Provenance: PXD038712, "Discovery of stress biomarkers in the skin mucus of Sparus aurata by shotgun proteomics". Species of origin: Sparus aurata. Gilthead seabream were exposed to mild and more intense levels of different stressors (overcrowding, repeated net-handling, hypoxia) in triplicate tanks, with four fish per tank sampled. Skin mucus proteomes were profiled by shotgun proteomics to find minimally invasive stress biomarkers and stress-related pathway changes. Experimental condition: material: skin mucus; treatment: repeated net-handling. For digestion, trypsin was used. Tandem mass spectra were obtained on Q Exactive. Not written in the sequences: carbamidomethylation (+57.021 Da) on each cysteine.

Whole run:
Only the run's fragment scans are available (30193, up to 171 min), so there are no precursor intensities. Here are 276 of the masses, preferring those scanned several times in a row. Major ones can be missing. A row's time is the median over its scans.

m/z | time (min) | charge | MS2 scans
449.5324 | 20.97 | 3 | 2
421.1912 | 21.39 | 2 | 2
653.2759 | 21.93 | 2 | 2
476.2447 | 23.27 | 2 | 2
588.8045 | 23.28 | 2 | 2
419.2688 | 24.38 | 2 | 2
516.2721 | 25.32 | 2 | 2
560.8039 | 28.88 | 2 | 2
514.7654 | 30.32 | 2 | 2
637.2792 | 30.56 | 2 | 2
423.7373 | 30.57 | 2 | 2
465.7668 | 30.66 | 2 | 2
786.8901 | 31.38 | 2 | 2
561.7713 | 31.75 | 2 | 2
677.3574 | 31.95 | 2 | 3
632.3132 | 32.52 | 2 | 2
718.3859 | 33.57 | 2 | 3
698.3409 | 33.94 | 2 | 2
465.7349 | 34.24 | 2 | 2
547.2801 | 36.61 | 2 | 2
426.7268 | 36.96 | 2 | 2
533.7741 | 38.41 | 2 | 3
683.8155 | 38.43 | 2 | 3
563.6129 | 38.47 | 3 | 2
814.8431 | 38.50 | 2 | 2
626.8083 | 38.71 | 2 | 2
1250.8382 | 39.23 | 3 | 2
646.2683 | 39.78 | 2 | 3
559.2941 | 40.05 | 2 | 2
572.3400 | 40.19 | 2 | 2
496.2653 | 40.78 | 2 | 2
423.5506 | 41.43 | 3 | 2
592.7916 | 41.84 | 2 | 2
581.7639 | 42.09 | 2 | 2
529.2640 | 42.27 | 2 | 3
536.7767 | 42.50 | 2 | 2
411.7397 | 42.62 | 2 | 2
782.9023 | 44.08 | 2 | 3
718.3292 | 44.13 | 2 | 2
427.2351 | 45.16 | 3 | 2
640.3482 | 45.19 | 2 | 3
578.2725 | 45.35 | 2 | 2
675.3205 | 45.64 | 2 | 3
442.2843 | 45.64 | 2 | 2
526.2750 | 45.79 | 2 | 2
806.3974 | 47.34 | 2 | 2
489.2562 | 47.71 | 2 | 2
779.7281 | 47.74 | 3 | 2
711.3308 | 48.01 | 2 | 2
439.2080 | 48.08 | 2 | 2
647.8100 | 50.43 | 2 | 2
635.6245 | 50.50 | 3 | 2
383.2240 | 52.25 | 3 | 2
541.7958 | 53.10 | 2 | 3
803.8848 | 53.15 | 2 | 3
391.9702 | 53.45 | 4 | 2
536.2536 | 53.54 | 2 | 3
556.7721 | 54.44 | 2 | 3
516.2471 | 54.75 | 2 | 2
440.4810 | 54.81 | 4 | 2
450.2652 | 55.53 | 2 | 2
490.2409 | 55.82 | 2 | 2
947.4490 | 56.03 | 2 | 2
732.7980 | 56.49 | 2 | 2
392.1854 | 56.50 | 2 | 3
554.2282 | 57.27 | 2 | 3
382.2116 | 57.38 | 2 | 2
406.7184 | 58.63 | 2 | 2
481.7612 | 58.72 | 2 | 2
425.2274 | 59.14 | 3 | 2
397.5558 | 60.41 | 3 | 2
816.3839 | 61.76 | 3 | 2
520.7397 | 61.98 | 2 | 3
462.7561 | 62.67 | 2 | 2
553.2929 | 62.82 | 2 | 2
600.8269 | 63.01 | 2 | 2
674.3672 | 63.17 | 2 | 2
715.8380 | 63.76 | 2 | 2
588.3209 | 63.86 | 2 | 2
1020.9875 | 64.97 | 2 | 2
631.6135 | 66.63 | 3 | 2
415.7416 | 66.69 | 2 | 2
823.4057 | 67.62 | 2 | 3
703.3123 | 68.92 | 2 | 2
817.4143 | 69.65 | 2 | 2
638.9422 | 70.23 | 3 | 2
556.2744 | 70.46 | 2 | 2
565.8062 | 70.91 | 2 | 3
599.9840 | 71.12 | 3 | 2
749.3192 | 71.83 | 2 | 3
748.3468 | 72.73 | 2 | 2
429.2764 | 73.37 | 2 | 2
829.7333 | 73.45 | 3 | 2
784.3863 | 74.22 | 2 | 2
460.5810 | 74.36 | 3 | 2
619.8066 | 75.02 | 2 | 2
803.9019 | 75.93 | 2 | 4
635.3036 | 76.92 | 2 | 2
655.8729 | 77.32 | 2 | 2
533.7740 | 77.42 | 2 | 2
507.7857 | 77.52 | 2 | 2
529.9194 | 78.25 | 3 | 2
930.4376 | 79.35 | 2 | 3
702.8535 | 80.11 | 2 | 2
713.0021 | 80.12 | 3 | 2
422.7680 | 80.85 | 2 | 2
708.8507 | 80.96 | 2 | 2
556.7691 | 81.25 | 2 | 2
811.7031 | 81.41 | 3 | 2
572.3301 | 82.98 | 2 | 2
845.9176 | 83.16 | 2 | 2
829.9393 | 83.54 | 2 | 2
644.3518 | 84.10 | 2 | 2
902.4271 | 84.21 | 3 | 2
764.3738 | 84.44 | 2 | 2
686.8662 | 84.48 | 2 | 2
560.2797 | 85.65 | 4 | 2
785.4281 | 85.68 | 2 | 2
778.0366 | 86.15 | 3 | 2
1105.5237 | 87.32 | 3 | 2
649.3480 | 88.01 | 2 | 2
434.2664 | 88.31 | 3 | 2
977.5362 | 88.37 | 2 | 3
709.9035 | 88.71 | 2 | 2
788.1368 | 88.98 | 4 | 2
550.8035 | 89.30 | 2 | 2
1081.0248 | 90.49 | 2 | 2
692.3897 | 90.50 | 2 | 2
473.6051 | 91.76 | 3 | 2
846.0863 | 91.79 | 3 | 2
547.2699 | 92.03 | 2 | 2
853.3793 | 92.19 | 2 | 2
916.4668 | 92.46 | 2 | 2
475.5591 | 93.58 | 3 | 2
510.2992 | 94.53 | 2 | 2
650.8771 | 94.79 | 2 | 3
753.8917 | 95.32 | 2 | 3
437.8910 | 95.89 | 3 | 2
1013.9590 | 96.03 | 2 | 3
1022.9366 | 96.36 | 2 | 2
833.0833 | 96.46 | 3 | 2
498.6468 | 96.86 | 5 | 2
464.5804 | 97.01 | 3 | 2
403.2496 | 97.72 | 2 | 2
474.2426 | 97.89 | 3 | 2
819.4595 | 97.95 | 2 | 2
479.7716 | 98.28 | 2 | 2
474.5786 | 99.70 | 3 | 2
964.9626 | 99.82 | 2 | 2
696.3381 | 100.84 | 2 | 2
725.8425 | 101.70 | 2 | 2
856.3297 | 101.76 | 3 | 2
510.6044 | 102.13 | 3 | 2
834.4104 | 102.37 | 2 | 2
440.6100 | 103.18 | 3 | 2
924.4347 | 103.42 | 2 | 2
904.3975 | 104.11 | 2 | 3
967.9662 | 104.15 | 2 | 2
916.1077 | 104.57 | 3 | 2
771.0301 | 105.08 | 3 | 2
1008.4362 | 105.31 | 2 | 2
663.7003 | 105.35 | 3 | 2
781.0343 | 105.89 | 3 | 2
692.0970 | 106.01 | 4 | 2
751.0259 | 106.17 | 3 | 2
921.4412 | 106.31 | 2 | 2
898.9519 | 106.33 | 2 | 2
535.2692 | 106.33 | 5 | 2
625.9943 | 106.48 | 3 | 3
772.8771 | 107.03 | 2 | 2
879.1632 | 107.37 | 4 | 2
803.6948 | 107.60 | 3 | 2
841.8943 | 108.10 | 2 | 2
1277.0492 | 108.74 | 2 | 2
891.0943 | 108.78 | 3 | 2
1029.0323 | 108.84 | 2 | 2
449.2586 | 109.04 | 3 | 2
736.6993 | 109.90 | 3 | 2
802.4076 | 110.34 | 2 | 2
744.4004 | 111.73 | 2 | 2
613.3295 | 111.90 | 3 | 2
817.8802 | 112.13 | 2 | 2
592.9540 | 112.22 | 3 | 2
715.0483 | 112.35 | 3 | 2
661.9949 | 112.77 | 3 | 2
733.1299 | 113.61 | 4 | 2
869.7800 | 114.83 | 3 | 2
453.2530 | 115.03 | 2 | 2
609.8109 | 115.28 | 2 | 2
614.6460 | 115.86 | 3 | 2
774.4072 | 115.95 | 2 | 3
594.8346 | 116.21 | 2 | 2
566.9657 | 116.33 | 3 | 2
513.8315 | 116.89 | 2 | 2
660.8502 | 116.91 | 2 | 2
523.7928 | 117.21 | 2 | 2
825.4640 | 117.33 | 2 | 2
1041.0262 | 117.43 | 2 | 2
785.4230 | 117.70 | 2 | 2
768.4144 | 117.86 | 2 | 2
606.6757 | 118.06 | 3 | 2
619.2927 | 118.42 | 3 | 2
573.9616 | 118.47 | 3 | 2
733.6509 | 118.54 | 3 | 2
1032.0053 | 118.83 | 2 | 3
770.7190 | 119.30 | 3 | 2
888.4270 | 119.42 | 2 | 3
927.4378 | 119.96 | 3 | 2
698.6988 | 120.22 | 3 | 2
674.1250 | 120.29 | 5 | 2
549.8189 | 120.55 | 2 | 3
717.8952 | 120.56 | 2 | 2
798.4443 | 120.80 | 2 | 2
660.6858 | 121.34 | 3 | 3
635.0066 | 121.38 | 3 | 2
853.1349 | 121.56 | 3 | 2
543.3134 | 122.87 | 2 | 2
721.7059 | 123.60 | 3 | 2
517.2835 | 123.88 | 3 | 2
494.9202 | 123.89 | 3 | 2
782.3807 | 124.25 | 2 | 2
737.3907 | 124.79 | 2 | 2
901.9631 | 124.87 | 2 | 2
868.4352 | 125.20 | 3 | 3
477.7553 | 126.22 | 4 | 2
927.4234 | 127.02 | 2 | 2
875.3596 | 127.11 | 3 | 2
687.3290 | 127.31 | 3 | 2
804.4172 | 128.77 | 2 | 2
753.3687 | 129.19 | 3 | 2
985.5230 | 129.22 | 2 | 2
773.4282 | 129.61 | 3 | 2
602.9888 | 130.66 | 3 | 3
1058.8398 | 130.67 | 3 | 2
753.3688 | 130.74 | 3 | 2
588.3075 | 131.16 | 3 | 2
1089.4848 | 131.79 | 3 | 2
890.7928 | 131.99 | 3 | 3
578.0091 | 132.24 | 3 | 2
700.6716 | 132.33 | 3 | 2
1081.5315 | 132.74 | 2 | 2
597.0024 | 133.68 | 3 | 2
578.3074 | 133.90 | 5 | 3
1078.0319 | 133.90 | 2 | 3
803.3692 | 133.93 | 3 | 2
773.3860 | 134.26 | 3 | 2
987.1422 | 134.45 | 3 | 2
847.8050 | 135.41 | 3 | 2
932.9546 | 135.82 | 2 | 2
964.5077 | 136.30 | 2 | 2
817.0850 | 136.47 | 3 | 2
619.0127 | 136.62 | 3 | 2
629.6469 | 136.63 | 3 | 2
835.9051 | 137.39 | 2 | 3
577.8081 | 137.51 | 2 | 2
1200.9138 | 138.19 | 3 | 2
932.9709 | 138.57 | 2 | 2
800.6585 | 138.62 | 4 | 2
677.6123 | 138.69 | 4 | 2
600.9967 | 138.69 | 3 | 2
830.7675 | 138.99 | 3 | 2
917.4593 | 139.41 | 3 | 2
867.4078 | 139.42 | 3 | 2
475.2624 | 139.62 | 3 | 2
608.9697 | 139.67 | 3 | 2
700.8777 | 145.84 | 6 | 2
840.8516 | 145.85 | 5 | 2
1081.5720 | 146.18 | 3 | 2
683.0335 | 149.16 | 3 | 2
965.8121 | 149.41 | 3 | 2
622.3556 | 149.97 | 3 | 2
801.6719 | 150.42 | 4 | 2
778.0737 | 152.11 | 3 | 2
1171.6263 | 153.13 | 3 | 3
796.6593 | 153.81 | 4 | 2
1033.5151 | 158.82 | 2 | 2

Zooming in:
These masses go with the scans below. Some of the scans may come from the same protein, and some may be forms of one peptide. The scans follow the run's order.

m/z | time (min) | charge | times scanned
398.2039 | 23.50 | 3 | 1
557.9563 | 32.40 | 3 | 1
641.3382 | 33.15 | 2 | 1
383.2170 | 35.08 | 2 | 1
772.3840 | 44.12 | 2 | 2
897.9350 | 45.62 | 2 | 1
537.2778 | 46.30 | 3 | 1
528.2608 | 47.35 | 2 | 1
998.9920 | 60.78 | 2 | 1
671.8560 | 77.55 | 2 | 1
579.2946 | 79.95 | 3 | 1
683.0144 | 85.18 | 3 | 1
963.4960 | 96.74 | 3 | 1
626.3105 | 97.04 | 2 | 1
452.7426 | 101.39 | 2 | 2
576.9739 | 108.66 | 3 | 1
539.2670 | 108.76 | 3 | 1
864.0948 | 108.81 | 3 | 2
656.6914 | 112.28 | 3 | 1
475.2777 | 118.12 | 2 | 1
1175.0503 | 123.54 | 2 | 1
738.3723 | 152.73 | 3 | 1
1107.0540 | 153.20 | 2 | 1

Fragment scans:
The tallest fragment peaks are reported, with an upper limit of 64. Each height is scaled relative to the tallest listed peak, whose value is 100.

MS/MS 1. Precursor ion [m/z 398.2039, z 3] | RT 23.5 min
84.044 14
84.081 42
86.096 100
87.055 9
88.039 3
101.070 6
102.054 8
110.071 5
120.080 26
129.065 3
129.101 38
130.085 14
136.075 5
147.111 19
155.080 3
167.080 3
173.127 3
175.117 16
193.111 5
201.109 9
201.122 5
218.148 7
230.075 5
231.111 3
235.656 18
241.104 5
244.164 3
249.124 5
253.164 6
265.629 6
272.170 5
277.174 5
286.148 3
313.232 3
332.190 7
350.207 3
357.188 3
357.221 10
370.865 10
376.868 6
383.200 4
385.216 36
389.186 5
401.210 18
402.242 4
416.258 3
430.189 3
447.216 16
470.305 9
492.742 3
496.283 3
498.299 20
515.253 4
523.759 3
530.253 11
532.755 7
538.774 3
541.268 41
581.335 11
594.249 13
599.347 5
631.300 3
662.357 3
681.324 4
Peptide: IRDITM(ox)DNAK, probability 99%
Explained peaks: {"y1": 147.11, "y2": 218.15, "y3": 332.19, "y4": 447.22, "y5": 594.25, "b3": 385.22, "b3^2": 193.11, "b4": 498.30, "b5": 599.35, "y1-H2O": 129.10, "y1-NH3": 130.09, "y2-NH3": 201.12, "y4-NH3": 430.19, "y5-CH4SO": 530.25, "y6-CH4SO": 631.30, "b2-NH3": 253.16, "b5-H2O": 581.34, "a3": 357.22, "a4": 470.31, "precursor-CH4SO^3": 376.87, "internal DN": 230.08, "imm K-NH3": 84.08, "imm L/I": 86.10, "imm N": 87.06, "imm D": 88.04}

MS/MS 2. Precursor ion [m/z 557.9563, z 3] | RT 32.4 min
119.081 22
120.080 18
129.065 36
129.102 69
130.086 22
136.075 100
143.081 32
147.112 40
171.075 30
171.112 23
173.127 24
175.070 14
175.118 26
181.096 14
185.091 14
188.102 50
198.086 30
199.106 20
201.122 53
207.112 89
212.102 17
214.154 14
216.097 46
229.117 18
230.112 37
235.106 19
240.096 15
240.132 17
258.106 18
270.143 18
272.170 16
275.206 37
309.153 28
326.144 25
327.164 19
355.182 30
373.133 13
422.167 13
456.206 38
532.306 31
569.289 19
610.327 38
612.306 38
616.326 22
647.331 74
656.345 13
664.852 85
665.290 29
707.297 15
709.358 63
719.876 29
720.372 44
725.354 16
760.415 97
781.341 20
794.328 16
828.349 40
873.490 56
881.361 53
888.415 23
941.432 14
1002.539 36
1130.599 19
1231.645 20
Peptide: NTQPTQEIIDQEKK, probability 99%
Explained peaks: {"y1": 147.11, "y2": 275.21, "y4": 532.31, "y5": 647.33, "y6": 760.42, "y8": 1002.54, "y9": 1130.60, "y10": 1231.65, "y10^2": 616.33, "y11^2": 664.85, "b2": 216.10, "y1-H2O": 129.10, "y1-NH3": 130.09, "y11-NH3^2": 656.35, "y12-H2O^2": 719.88, "y12-NH3^2": 720.37, "b2-H2O": 198.09, "b3-H2O": 326.14, "b7-H2O": 781.34, "a2": 188.10, "internal TQP-H2O": 309.15, "internal TQP": 327.16, "internal DQE": 373.13, "internal PTQE": 456.21, "internal PTQEI": 569.29}
Likely co-fragmented peptide: SFSSGIDCDK, charge 2, m/z 558.24; its peaks: b2 235.11, y3 422.17, y6 707.30, y7 794.33, y8 881.36

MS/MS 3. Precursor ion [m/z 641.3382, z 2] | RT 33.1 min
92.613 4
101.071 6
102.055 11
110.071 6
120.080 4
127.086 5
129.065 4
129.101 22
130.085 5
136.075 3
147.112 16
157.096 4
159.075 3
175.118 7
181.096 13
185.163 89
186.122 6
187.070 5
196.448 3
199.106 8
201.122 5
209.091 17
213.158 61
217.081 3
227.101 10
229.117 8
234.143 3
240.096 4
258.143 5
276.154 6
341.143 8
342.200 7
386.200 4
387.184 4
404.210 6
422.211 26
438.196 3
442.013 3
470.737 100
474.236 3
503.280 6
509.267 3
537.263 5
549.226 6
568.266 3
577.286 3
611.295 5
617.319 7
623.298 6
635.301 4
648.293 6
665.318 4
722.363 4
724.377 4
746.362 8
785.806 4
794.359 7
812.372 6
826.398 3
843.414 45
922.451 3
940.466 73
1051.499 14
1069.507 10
Peptide: IVEPPENVQEK, probability 99%
Explained peaks: {"y1": 147.11, "y2": 276.15, "y3": 404.21, "y4": 503.28, "y5": 617.32, "y6": 746.36, "y7": 843.41, "y7^2": 422.21, "y8": 940.47, "y8^2": 470.74, "y9": 1069.51, "b2": 213.16, "b3": 342.20, "y1-H2O": 129.10, "y1-NH3": 130.09, "y2-H2O": 258.14, "y3-H2O": 386.20, "y3-NH3": 387.18, "y8-H2O": 922.45, "y9-H2O": 1051.50, "a2": 185.16, "internal EP-CO": 199.11, "internal VE-CO": 201.12, "internal EP-H2O": 209.09, "internal EP": 227.10, "internal VE": 229.12, "internal PEN": 341.14, "internal PPEN": 438.20, "internal PPENV": 537.26, "internal PENVQ": 568.27, "internal PPENVQ": 665.32, "imm Q": 101.07, "imm E": 102.06}

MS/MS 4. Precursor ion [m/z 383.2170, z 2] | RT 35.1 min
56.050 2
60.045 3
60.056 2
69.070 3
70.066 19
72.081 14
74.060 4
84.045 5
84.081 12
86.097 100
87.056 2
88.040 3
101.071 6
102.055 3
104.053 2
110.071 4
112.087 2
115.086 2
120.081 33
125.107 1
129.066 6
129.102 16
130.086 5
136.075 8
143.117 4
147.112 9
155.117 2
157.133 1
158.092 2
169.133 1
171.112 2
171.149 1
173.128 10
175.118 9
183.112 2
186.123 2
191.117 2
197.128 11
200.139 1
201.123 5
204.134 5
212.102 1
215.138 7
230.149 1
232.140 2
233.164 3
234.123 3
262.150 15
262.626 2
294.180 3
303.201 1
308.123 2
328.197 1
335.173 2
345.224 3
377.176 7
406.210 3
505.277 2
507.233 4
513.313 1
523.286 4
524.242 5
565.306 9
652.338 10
Peptide: LSGYLGR, probability 98%
Explained peaks: {"y1": 175.12, "y2": 232.14, "y3": 345.22, "y5": 565.31, "y6": 652.34, "b2": 201.12, "y1-NH3": 158.09, "y3-NH3": 328.20, "b2-H2O": 183.11, "a2": 173.13, "a3": 230.15, "internal SGY": 308.12, "imm S": 60.05, "imm L/I": 86.10, "imm R-NH3": 112.09, "imm Y": 136.08}

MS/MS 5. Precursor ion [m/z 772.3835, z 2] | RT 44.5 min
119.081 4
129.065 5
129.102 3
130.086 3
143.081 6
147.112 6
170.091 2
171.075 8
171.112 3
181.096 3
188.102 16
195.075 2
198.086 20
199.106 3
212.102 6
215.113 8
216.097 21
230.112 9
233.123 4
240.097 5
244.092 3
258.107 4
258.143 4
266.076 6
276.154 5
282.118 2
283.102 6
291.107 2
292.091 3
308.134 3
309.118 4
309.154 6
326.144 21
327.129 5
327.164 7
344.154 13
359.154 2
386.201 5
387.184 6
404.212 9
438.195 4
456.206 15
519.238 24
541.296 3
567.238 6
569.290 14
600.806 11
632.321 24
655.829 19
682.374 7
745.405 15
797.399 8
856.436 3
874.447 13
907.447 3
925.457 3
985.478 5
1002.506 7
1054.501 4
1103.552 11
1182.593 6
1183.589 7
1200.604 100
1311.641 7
Compared with scan 2, this peptide measures about 128.09 Da lighter. The peaks in common include scan 2's b2 and y1. Shifted by that mass: scan 2's y4 to 404.21 (y3 here), y5 to 519.24 (y4 here), y6 to 632.32 (y5 here), y8 to 874.45 (y7 here), y9 to 1002.51 (y8 here).
Peptide: NTQPTQEIIDQEK, probability 99%
Explained peaks: {"y1": 147.11, "y2": 276.15, "y3": 404.21, "y4": 519.24, "y5": 632.32, "y6": 745.41, "y7": 874.45, "y8": 1002.51, "y9": 1103.55, "y10": 1200.60, "y10^2": 600.81, "b2": 216.10, "b3": 344.15, "y1-H2O": 129.10, "y1-NH3": 130.09, "y2-H2O": 258.14, "y3-H2O": 386.20, "y3-NH3": 387.18, "y7-H2O": 856.44, "y8-NH3": 985.48, "y10-H2O": 1182.59, "y11-NH3": 1311.64, "y11-H2O^2": 655.83, "b2-H2O": 198.09, "b3-H2O": 326.14, "b3-NH3": 327.13, "a2": 188.10, "internal PT-CO": 171.11, "internal PT-H2O": 181.10, "internal PT": 199.11, "internal TQ-H2O": 212.10, "internal TQ": 230.11, "internal QE-H2O": 240.10, "internal DQ": 244.09, "internal QE": 258.11, "internal TQP-H2O": 309.15, "internal TQP": 327.16, "internal TQE": 359.15, "internal PTQE": 456.21, "internal PTQEI": 569.29, "internal PTQEII": 682.37, "y10-H2O M+1": 1183.59}

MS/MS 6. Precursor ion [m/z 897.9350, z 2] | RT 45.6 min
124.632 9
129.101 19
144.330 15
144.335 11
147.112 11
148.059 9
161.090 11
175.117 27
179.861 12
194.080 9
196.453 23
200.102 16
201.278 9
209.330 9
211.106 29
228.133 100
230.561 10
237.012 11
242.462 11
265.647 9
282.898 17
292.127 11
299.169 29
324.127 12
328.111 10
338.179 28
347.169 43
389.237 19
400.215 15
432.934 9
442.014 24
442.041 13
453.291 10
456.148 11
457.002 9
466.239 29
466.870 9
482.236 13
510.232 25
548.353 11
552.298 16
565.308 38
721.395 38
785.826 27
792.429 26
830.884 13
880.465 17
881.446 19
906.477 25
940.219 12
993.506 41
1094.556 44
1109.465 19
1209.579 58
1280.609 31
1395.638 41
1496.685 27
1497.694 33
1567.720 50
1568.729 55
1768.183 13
Peptide: VQATDADTSNAGVVQYR, probability 99%
Explained peaks: {"y1": 175.12, "y2": 338.18, "y3": 466.24, "y4": 565.31, "y6": 721.40, "y7": 792.43, "y8": 906.48, "y9": 993.51, "y10": 1094.56, "y11": 1209.58, "y12": 1280.61, "y13": 1395.64, "y14": 1496.69, "y15": 1567.72, "b2": 228.13, "b3": 299.17, "b4": 400.22, "b2-NH3": 211.11, "internal QA": 200.10, "internal QY": 292.13, "y14 M+1": 1497.69, "y15 M+1": 1568.73}

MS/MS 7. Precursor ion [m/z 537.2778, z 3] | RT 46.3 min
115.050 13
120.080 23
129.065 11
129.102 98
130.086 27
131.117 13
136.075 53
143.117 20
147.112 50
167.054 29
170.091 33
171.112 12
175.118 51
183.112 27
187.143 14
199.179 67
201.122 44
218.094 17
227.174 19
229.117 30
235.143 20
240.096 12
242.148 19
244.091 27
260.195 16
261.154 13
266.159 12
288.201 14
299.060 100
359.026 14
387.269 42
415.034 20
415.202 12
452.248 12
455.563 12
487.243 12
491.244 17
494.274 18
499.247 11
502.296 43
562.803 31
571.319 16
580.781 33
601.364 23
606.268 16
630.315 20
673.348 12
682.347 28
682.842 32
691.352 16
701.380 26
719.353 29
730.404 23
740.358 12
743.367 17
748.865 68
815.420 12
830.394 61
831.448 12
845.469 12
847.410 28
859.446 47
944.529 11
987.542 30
Peptide: LDQEHKEEVDVLR, probability 99%
Explained peaks: {"y1": 175.12, "y2": 288.20, "y3": 387.27, "y4": 502.30, "y5": 601.36, "y6": 730.40, "y7": 859.45, "y8": 987.54, "y8^2": 494.27, "y9^2": 562.80, "y11^2": 691.35, "y12^2": 748.87, "b2": 229.12, "y11-H2O^2": 682.35, "y11-NH3^2": 682.84, "y12-NH3^2": 740.36, "a2": 201.12}

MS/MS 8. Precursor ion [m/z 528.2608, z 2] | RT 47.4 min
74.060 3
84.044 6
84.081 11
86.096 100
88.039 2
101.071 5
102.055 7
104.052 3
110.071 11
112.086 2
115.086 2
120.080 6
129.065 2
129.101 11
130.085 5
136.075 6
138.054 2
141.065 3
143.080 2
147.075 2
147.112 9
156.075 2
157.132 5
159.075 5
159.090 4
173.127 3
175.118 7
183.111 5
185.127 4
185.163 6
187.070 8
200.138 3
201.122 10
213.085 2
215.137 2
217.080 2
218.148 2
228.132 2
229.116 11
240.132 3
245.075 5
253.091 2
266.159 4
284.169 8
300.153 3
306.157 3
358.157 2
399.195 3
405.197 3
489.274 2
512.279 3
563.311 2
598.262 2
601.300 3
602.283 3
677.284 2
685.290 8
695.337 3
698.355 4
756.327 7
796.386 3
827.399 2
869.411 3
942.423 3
Peptide: LDEWLDHK, probability 99%
Explained peaks: {"y1": 147.11, "y2": 284.17, "y3": 399.20, "y4": 512.28, "y5": 698.36, "y6": 827.40, "y7": 942.42, "b2": 229.12, "b3": 358.16, "y1-H2O": 129.10, "y1-NH3": 130.09, "y2-H2O": 266.16, "y6-H2O^2": 405.20, "a2": 201.12, "internal DE-CO": 217.08, "internal DE": 245.08, "internal DH": 253.09, "imm E-H2O": 84.04, "imm K-NH3": 84.08, "imm L/I": 86.10, "imm D": 88.04, "imm E": 102.06, "imm H": 110.07, "imm W": 159.09}

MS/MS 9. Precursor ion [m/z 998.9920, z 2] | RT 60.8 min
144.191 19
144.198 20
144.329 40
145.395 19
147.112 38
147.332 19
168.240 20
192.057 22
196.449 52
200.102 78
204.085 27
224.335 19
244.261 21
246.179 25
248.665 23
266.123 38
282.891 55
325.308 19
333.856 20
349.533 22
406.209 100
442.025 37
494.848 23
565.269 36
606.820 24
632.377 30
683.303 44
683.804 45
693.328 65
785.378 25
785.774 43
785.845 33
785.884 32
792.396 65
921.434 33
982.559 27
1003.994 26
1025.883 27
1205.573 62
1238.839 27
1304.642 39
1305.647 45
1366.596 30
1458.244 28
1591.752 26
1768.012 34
Peptide: AQVEHQVETNNDLLCVK, probability 99%
Explained peaks: {"y1": 147.11, "y2": 246.18, "y3": 406.21, "y5": 632.38, "y10": 1205.57, "y11": 1304.64, "y13^2": 785.38, "b2": 200.10, "b5": 565.27, "b6": 693.33, "b7": 792.40, "b8": 921.43, "b12^2": 683.30, "b14": 1591.75, "internal HQ": 266.12, "b12^2 M+1": 683.80, "y13^2 M+1": 785.88, "y11 M+1": 1305.65}

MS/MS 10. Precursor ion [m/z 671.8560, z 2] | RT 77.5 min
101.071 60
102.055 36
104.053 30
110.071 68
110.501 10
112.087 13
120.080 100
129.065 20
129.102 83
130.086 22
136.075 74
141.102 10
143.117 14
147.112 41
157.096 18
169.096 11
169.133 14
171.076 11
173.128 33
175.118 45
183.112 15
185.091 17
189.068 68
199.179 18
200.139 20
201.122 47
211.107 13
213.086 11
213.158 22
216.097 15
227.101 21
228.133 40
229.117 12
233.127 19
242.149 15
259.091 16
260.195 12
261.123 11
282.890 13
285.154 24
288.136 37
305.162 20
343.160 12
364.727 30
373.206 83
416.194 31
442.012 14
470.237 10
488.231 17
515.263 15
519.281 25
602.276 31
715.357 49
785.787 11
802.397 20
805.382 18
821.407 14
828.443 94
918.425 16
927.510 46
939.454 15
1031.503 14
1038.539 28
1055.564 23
Peptide: MGVQVIINDPEK, probability 99%
Explained peaks: {"y1": 147.11, "y3": 373.21, "y4": 488.23, "y5": 602.28, "y6": 715.36, "y7": 828.44, "y8": 927.51, "y9": 1055.56, "b2": 189.07, "b3": 288.14, "b4": 416.19, "b5": 515.26, "y1-H2O": 129.10, "y1-NH3": 130.09, "y9-NH3": 1038.54, "y9-H2O^2": 519.28, "internal GVQ": 285.15, "internal IND": 343.16, "imm Q": 101.07, "imm E": 102.06, "imm M": 104.05}

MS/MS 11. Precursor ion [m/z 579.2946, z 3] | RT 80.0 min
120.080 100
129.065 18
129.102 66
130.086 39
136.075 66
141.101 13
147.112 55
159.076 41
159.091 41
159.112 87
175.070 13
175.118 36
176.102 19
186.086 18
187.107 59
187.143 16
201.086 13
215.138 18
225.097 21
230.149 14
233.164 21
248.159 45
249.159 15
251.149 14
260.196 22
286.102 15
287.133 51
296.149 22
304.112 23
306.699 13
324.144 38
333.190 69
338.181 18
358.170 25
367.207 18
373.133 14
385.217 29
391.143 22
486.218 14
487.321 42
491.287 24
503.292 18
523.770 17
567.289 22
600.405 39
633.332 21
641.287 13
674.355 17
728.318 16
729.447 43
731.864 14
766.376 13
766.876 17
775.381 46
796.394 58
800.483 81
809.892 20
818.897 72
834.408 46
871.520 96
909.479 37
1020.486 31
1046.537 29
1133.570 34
Peptide: VSSDTLSHIYTFHTK, probability 99%
Explained peaks: {"y1": 147.11, "y2": 248.16, "y3": 385.22, "y5": 633.33, "y6": 796.39, "y7": 909.48, "y8": 1046.54, "y8^2": 523.77, "y9": 1133.57, "y9^2": 567.29, "y11^2": 674.36, "y12^2": 731.86, "y13^2": 775.38, "y14^2": 818.90, "b2": 187.11, "y1-H2O": 129.10, "y1-NH3": 130.09, "y2-H2O": 230.15, "y3-H2O": 367.21, "y13-H2O^2": 766.38, "y13-NH3^2": 766.88, "y14-H2O^2": 809.89, "a2": 159.11, "internal SS": 175.07, "internal TL-CO": 187.14, "internal TL": 215.14, "internal SH": 225.10, "internal HI": 251.15, "internal SDT-H2O": 286.10, "internal SDT": 304.11, "internal LSH": 338.18, "internal SSDT": 391.14, "imm F": 120.08, "imm Y": 136.08}
Likely co-fragmented peptide: TGQAAELGGLLK, charge 2, m/z 579.33; its peaks: b2 159.08, y2 260.20, b3 287.13, b4 358.17, y5 487.32, y6 600.41, y7 729.45, y8 800.48, y9 871.52

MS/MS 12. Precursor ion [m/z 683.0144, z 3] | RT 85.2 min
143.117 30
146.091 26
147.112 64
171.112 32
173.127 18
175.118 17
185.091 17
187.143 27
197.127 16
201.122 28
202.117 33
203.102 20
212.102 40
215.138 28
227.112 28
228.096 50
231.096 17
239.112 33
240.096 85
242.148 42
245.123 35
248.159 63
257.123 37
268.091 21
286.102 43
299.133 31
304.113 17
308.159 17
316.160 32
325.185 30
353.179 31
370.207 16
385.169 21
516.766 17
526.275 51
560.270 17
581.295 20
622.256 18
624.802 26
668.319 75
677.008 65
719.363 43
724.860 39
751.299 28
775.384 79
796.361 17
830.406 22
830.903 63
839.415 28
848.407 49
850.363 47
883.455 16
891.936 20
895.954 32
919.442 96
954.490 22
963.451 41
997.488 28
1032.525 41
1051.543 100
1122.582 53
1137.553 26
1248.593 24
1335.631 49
Peptide: QQLQTLSSELAEARDETK, probability 99%
Explained peaks: {"y1": 147.11, "y2": 248.16, "y6": 719.36, "y7": 848.41, "y8": 919.44, "y9": 1032.53, "y9^2": 516.77, "y11": 1248.59, "y11^2": 624.80, "y12": 1335.63, "y12^2": 668.32, "y13^2": 724.86, "y14^2": 775.38, "y15^2": 839.42, "y16^2": 895.95, "b2": 257.12, "b3": 370.21, "y15-NH3^2": 830.90, "b2-H2O": 239.11, "b2-NH3": 240.10, "b3-NH3": 353.18, "b9-H2O": 997.49, "precursor-H2O^3": 677.01, "internal LS-CO": 173.13, "internal TL-CO": 187.14, "internal TL-H2O": 197.13, "internal LS": 201.12, "internal ET-CO": 203.10, "internal TL": 215.14, "internal ET": 231.10, "internal QL": 242.15, "internal SSE-H2O": 286.10, "internal SSE": 304.11}

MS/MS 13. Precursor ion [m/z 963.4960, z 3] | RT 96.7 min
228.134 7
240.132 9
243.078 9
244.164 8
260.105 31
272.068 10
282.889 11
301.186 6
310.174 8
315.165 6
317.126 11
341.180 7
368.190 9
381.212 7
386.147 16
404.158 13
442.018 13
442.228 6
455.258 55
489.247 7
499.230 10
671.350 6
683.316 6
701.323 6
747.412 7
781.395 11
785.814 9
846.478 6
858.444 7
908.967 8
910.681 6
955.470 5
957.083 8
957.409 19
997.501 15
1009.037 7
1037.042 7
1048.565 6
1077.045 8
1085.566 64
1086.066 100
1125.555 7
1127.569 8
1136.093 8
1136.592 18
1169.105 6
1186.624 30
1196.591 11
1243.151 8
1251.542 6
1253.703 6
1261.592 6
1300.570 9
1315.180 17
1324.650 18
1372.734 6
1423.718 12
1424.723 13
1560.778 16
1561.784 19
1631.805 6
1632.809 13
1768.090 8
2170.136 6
Peptide: MQGSITTPGSLALAHVQAQAQSQQPGGPK, probability 99%
Explained peaks: {"y2": 244.16, "y3": 301.19, "y5": 455.26, "y5^2": 228.13, "y10": 997.50, "y11": 1125.56, "y12": 1196.59, "y13": 1324.65, "y14": 1423.72, "y15": 1560.78, "y16": 1631.81, "y21^2": 1037.04, "y22": 2170.14, "y22^2": 1085.57, "y23^2": 1136.09, "y24^2": 1186.62, "y25^2": 1243.15, "y27^2": 1315.18, "b2": 260.11, "b3": 317.13, "b4": 404.16, "y4-NH3": 341.18, "y22-NH3^2": 1077.05, "y23-NH3^2": 1127.57, "b2-NH3": 243.08, "b4-H2O": 386.15, "b5-H2O": 499.23, "b7-H2O": 701.32, "y22^2 M+1": 1086.07, "y23^2 M+1": 1136.59, "y14 M+1": 1424.72, "y15 M+1": 1561.78}

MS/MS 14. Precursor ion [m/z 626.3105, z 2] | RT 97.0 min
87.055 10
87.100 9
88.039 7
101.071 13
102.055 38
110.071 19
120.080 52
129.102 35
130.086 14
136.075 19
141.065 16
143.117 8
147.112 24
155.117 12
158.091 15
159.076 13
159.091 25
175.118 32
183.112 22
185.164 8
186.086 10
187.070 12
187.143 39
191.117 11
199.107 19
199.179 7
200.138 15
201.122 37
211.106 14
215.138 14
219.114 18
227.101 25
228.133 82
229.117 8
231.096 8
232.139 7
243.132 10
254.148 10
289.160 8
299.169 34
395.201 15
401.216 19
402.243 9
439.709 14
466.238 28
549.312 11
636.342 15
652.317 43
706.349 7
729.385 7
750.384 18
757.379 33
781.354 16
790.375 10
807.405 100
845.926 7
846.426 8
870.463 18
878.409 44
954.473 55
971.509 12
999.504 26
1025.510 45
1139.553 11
Peptide: unidentified
Some peaks fit a peptide that may have been co-isolated: LNAFGNSFLNR, charge 2, m/z 626.83; its peaks: y1 175.12, b2 228.13, y2 289.16, b3 299.17, y3 402.24, y4 549.31, y5 636.34, y7 807.41, y8 954.47, y9 1025.51, y10 1139.55

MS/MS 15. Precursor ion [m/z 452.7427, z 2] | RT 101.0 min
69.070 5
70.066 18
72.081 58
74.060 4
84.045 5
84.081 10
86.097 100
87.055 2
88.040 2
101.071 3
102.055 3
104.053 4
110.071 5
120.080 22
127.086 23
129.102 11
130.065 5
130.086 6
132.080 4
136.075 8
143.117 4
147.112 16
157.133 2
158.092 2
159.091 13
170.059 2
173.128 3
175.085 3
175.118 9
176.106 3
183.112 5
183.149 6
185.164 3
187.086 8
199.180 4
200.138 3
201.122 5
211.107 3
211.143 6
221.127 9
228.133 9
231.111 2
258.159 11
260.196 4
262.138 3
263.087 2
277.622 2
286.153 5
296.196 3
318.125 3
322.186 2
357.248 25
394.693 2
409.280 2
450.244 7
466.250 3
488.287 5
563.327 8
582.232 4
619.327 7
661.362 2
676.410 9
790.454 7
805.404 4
Peptide: VWMMPLK, probability 99%
Explained peaks: {"y1": 147.11, "y2": 260.20, "y3": 357.25, "y4": 488.29, "y5": 619.33, "y6": 805.40, "b2": 286.15, "y1-H2O": 129.10, "y1-NH3": 130.09, "y6-NH3^2": 394.69, "a2": 258.16, "internal PL-CO": 183.15, "internal PL": 211.14, "internal MM": 263.09, "internal WM": 318.13, "imm P": 70.07, "imm V": 72.08, "imm K-NH3": 84.08, "imm L/I": 86.10, "imm M": 104.05, "imm W": 159.09}

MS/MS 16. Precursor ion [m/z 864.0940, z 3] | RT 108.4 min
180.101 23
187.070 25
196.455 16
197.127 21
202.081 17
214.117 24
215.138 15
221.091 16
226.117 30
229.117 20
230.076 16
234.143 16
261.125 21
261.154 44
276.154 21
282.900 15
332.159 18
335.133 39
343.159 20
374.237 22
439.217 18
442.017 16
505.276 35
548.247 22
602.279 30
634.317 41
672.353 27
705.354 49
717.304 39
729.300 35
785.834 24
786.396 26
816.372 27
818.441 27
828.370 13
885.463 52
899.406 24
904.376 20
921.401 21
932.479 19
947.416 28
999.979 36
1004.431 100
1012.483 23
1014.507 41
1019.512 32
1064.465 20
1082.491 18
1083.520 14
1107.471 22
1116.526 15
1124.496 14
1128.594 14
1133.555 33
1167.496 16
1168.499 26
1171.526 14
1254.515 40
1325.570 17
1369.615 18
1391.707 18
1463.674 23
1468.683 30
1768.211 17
Peptide: IKDSEVNVEIDSQNSNLAEMLNK, probability 99%
Explained peaks: {"y2": 261.15, "y3": 374.24, "y4": 505.28, "y5": 634.32, "y6": 705.35, "y7": 818.44, "y8": 932.48, "y9": 1019.51, "y10": 1133.56, "y13": 1463.67, "b6": 672.35, "b7": 786.40, "b8": 885.46, "b9": 1014.51, "y10-NH3": 1116.53, "internal EVN": 343.16}

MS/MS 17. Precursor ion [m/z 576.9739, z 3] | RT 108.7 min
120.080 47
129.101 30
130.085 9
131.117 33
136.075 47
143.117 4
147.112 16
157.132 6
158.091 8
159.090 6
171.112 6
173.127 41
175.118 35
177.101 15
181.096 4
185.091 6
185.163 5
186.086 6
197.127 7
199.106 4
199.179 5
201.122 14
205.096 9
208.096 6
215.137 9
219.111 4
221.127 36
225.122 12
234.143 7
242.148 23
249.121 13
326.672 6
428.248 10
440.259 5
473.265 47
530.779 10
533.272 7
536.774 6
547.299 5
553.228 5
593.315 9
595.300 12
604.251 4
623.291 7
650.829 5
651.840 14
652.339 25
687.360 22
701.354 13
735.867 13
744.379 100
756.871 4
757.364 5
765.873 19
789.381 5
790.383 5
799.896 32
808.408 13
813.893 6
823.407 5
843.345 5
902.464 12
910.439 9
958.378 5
Peptide: LQNALEDLREIQMR, probability 99%
Explained peaks: {"y1": 175.12, "y4": 547.30, "y7^2": 473.27, "y8^2": 530.78, "y9^2": 595.30, "y10^2": 651.84, "y11^2": 687.36, "y12^2": 744.38, "y13^2": 808.41, "b2": 242.15, "y1-NH3": 158.09, "y12-NH3^2": 735.87, "y13-NH3^2": 799.90, "b2-NH3": 225.12, "internal NA": 186.09}

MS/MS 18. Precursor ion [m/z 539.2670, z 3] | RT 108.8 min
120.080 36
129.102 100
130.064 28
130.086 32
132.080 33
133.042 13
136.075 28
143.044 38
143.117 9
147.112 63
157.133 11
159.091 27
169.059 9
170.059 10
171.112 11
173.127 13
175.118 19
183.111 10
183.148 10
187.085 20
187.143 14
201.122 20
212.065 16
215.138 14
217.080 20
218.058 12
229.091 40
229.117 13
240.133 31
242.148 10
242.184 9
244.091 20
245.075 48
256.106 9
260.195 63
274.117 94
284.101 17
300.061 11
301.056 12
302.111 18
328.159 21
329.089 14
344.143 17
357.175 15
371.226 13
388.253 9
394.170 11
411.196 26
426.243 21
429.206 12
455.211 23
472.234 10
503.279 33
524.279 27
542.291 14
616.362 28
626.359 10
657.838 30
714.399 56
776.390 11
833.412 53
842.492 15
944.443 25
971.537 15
Peptide: DWDEVEKPLEDLK, probability 98%
Explained peaks: {"y1": 147.11, "y2": 260.20, "y6": 714.40, "y7": 842.49, "y8": 971.54, "y11^2": 657.84, "b2": 302.11, "y1-H2O": 129.10, "y1-NH3": 130.09, "y2-H2O": 242.18, "b2-H2O": 284.10, "a2": 274.12, "internal DEV": 344.14, "internal PLED": 455.21, "imm W": 159.09}
Likely co-fragmented peptide: NNVTLLQGCIDQLK, charge 3, m/z 539.29; its peaks: b2 229.09, b3 328.16, y3 388.25, b4 429.21, y4 503.28, b5 542.29, y5 616.36, y6 776.39, y7 833.41

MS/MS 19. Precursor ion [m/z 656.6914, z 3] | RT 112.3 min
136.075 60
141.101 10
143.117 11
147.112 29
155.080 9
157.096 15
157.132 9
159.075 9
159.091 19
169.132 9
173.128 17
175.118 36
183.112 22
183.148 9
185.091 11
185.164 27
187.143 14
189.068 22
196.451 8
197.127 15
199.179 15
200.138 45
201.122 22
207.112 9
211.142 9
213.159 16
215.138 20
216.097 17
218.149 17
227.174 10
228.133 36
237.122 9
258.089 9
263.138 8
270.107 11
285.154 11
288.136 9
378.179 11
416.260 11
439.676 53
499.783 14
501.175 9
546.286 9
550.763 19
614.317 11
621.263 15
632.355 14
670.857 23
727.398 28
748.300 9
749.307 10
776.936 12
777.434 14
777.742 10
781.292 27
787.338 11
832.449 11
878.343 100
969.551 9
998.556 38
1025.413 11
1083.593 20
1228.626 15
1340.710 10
Relative to scan 10, this peptide measures about 625.35 Da heavier. Shared peaks include that scan's b2 and b3. Shifted by that mass: that scan's y3 to 998.56 (y8 here), y6 to 1340.71 (y11 here).
Peptide: MGVQVIINDPEKLDQIR, probability 99%
Explained peaks: {"y1": 175.12, "y3": 416.26, "y8": 998.56, "y8^2": 499.78, "y10^2": 614.32, "y11": 1340.71, "y11^2": 670.86, "y12^2": 727.40, "y13^2": 776.94, "b2": 189.07, "b3": 288.14, "y14-NH3^2": 832.45, "y13^2 M+1": 777.43}
Likely co-fragmented peptide: GCTM(ox)YVTLFPCNECAK, charge 3, m/z 656.28; its peaks: y1 147.11, y2 218.15, y3 378.18, y5 621.26, y6 781.29, y7 878.34, y8 1025.41

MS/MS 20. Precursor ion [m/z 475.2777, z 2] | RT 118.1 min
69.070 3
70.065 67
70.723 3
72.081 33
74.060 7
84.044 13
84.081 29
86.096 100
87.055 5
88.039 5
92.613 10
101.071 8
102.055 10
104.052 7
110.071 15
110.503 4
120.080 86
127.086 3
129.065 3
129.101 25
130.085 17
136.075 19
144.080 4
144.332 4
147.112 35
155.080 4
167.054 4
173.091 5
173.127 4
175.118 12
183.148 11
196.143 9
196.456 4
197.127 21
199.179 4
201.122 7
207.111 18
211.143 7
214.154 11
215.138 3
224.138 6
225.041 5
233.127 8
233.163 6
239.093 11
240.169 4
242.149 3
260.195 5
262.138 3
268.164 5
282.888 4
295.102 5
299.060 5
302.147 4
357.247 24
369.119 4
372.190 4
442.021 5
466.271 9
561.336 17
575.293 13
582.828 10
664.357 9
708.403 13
Peptide: QLFGFPIK, probability 99%
Explained peaks: {"y1": 147.11, "y2": 260.20, "y3": 357.25, "y5": 561.34, "y6": 708.40, "b2": 242.15, "y1-H2O": 129.10, "y1-NH3": 130.09, "b2-H2O": 224.14, "b3-NH3": 372.19, "b5-H2O": 575.29, "a1": 101.07, "a2": 214.15, "precursor-H2O^2": 466.27, "internal PI-CO": 183.15, "internal PI": 211.14, "internal GFP": 302.15, "imm P": 70.07, "imm Q-NH3": 84.04, "imm K-NH3": 84.08, "imm L/I": 86.10, "imm F": 120.08}

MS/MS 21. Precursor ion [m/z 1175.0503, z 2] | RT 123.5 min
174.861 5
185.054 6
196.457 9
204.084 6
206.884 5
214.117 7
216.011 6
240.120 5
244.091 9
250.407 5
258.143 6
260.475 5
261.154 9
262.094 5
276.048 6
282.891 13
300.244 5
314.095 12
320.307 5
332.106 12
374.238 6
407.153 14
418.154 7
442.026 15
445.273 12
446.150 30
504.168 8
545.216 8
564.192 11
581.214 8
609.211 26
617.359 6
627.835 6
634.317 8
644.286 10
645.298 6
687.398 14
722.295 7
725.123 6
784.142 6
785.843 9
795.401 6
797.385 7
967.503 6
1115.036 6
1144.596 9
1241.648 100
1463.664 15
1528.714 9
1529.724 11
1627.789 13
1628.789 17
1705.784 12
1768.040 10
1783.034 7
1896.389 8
Against scan 16, the neutral mass is about 241.17 Da lighter. Shared peaks include that scan's y2, y3, y5 and y13. Moved by the same mass: that scan's b7 to 545.22 (b5 here), b8 to 644.29 (b6 here).
Peptide: DSEVNVEIDSQNSNLAEMLNK, probability 90%
Explained peaks: {"y2": 261.15, "y3": 374.24, "y5": 634.32, "y13": 1463.66, "y15": 1705.78, "b3": 332.11, "b5": 545.22, "b6": 644.29, "b2-H2O": 185.05, "b3-H2O": 314.10}

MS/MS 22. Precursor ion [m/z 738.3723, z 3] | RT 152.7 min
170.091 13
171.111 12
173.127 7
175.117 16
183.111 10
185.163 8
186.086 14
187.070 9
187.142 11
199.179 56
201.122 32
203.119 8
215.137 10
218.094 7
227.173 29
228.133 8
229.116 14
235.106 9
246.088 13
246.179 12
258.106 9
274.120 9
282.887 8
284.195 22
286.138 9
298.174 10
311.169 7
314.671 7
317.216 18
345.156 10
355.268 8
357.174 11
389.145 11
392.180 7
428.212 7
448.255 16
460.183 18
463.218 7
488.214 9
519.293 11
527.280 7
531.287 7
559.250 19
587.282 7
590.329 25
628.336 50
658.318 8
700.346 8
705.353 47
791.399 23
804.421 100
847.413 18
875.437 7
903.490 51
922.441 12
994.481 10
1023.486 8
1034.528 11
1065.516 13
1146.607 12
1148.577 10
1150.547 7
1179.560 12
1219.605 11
Peptide: IIGVDSDFFANMVVDAAMAVK, probability 99%
Explained peaks: {"y2": 246.18, "y3": 317.22, "y4": 448.26, "y5": 519.29, "y6": 590.33, "y7": 705.35, "y8": 804.42, "y9": 903.49, "y10": 1034.53, "y11": 1148.58, "y12": 1219.61, "b2": 227.17, "b3": 284.20, "b7": 700.35, "b8": 847.41, "b9": 994.48, "b10": 1065.52, "b11": 1179.56, "a2": 199.18, "internal IG": 171.11, "internal AN": 186.09, "internal DA": 187.07, "internal NM-CO": 218.09, "internal NM": 246.09, "internal DAA": 258.11, "internal AAM": 274.12, "internal VDA": 286.14, "internal NMV": 345.16, "internal VDAA": 357.17, "internal DAAM": 389.15}
Likely co-fragmented peptide: DLYANTVLSGGTTMYPGIADR, charge 3, m/z 739.03; its peaks: y1 175.12, b2 229.12, b3 392.18, b4 463.22, y5 531.29, y6 628.34, y7 791.40, y8 922.44, y9 1023.49

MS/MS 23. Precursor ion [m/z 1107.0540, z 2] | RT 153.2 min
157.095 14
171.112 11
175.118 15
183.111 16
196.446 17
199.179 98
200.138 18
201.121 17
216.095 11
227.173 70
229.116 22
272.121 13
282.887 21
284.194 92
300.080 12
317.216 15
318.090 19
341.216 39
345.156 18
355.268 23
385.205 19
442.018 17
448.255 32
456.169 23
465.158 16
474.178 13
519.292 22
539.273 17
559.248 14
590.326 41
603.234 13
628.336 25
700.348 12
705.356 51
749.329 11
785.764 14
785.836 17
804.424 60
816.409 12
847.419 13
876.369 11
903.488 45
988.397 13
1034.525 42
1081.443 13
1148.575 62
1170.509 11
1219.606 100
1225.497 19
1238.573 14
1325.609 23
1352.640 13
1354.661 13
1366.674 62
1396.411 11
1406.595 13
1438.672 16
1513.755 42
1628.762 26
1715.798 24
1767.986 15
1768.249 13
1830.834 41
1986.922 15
The same neutral mass as scan 22, in a different charge state and at about the same time. Recurring here: scan 22's y5, y6, y7, y8, y9, y10, y11 and y12.
Peptide: IIGVDSDFFANMVVDAAMAVK, probability 99%
Explained peaks: {"y3": 317.22, "y4": 448.26, "y5": 519.29, "y6": 590.33, "y7": 705.36, "y8": 804.42, "y9": 903.49, "y10": 1034.53, "y11": 1148.58, "y12": 1219.61, "y13": 1366.67, "y14": 1513.76, "y15": 1628.76, "y16": 1715.80, "y17": 1830.83, "y19": 1986.92, "b2": 227.17, "b3": 284.19, "b7": 700.35, "b8": 847.42, "a2": 199.18, "internal GV": 157.10, "internal IG": 171.11, "internal GVD": 272.12, "internal DSD-H2O": 300.08, "internal DSD": 318.09, "internal NMV": 345.16, "internal IGVD": 385.21, "internal DSDF": 465.16}

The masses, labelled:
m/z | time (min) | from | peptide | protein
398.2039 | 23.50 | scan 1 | IRDITM(ox)DNAK | Keratin, type I cytoskeletal 18-like (A0A671WW90) (or a close relative)
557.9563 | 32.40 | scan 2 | NTQPTQEIIDQEKK | tmsb1
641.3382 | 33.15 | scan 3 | IVEPPENVQEK | CNOT1
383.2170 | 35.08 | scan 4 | LSGYLGR | Keratin, type I cytoskeletal 18-like (A0A671WW90) (or a close relative)
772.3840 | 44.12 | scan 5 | NTQPTQEIIDQEK | tmsb1
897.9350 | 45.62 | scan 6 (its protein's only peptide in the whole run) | VQATDADTSNAGVVQYR | cdhr2 (rests on one peptide)
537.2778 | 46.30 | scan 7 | LDQEHKEEVDVLR | Keratin, type I cytoskeletal 18-like (A0A671WW90) (or a close relative)
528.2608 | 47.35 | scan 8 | LDEWLDHK | B30.2/SPRY domain-containing protein (A0A671Y2X0)
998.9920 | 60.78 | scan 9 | AQVEHQVETNNDLLCVK | Keratin, type I cytoskeletal 18-like (A0A671WW90) (or a close relative)
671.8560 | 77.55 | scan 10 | MGVQVIINDPEK | TCP1
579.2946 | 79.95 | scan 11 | VSSDTLSHIYTFHTK | B30.2/SPRY domain-containing protein (A0A671Y2X0)
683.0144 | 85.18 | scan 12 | QQLQTLSSELAEARDETK | Radixin-like (A0A671W4A2)
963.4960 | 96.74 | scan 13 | MQGSITTPGSLALAHVQAQAQSQQPGGPK | a variant or close relative of CNOT1
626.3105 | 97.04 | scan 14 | unknown | -
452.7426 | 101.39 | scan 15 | VWMMPLK | B30.2/SPRY domain-containing protein (A0A671Y2X0)
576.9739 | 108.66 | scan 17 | LQNALEDLREIQMR | B30.2/SPRY domain-containing protein (A0A671Y2X0)
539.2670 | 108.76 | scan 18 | DWDEVEKPLEDLK | Keratin, type I cytoskeletal 18-like (A0A671WW90) (or a close relative)
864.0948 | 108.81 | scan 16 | IKDSEVNVEIDSQNSNLAEMLNK | Keratin, type I cytoskeletal 18-like (A0A671WW90) (or a close relative)
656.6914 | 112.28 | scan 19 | MGVQVIINDPEKLDQIR | TCP1
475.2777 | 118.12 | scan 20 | QLFGFPIK | CNOT1
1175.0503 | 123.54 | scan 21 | DSEVNVEIDSQNSNLAEMLNK | Keratin, type I cytoskeletal 18-like (A0A671WW90) (or a close relative)
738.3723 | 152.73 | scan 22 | IIGVDSDFFANMVVDAAMAVK | TCP1
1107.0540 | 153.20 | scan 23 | IIGVDSDFFANMVVDAAMAVK | TCP1

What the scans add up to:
- Scans 1, 4, 7, 9, 16, 18 and 21: 7 peptides of Keratin, type I cytoskeletal 18-like (LOC115577206, A0A671WW90). These scans cover residues 134-140, 169-181, 184-193, 257-269, 272-294 and 397-413 of its 554 residues.
- Scans 2 and 5: 2 peptides of Thymosin beta (tmsb1, A0A671W855). These scans cover residues 35-48 of its 55 residues.
- Scans 3, 13 and 20: 3 peptides of CCR4-NOT transcription complex subunit 1 (CNOT1, A0A671VCP4) or of its close relatives.
- Scans 8, 11, 15 and 17: 4 peptides of B30.2/SPRY domain-containing protein (LOC115570627, A0A671Y2X0). These scans cover residues 247-253, 274-287, 359-366 and 658-672 of its 702 residues.
- Scans 10, 19, 22 and 23: 3 peptides of T-complex protein 1 subunit alpha (TCP1, A0A671UZ95). These scans cover residues 163-183 and 251-267 of its 558 residues.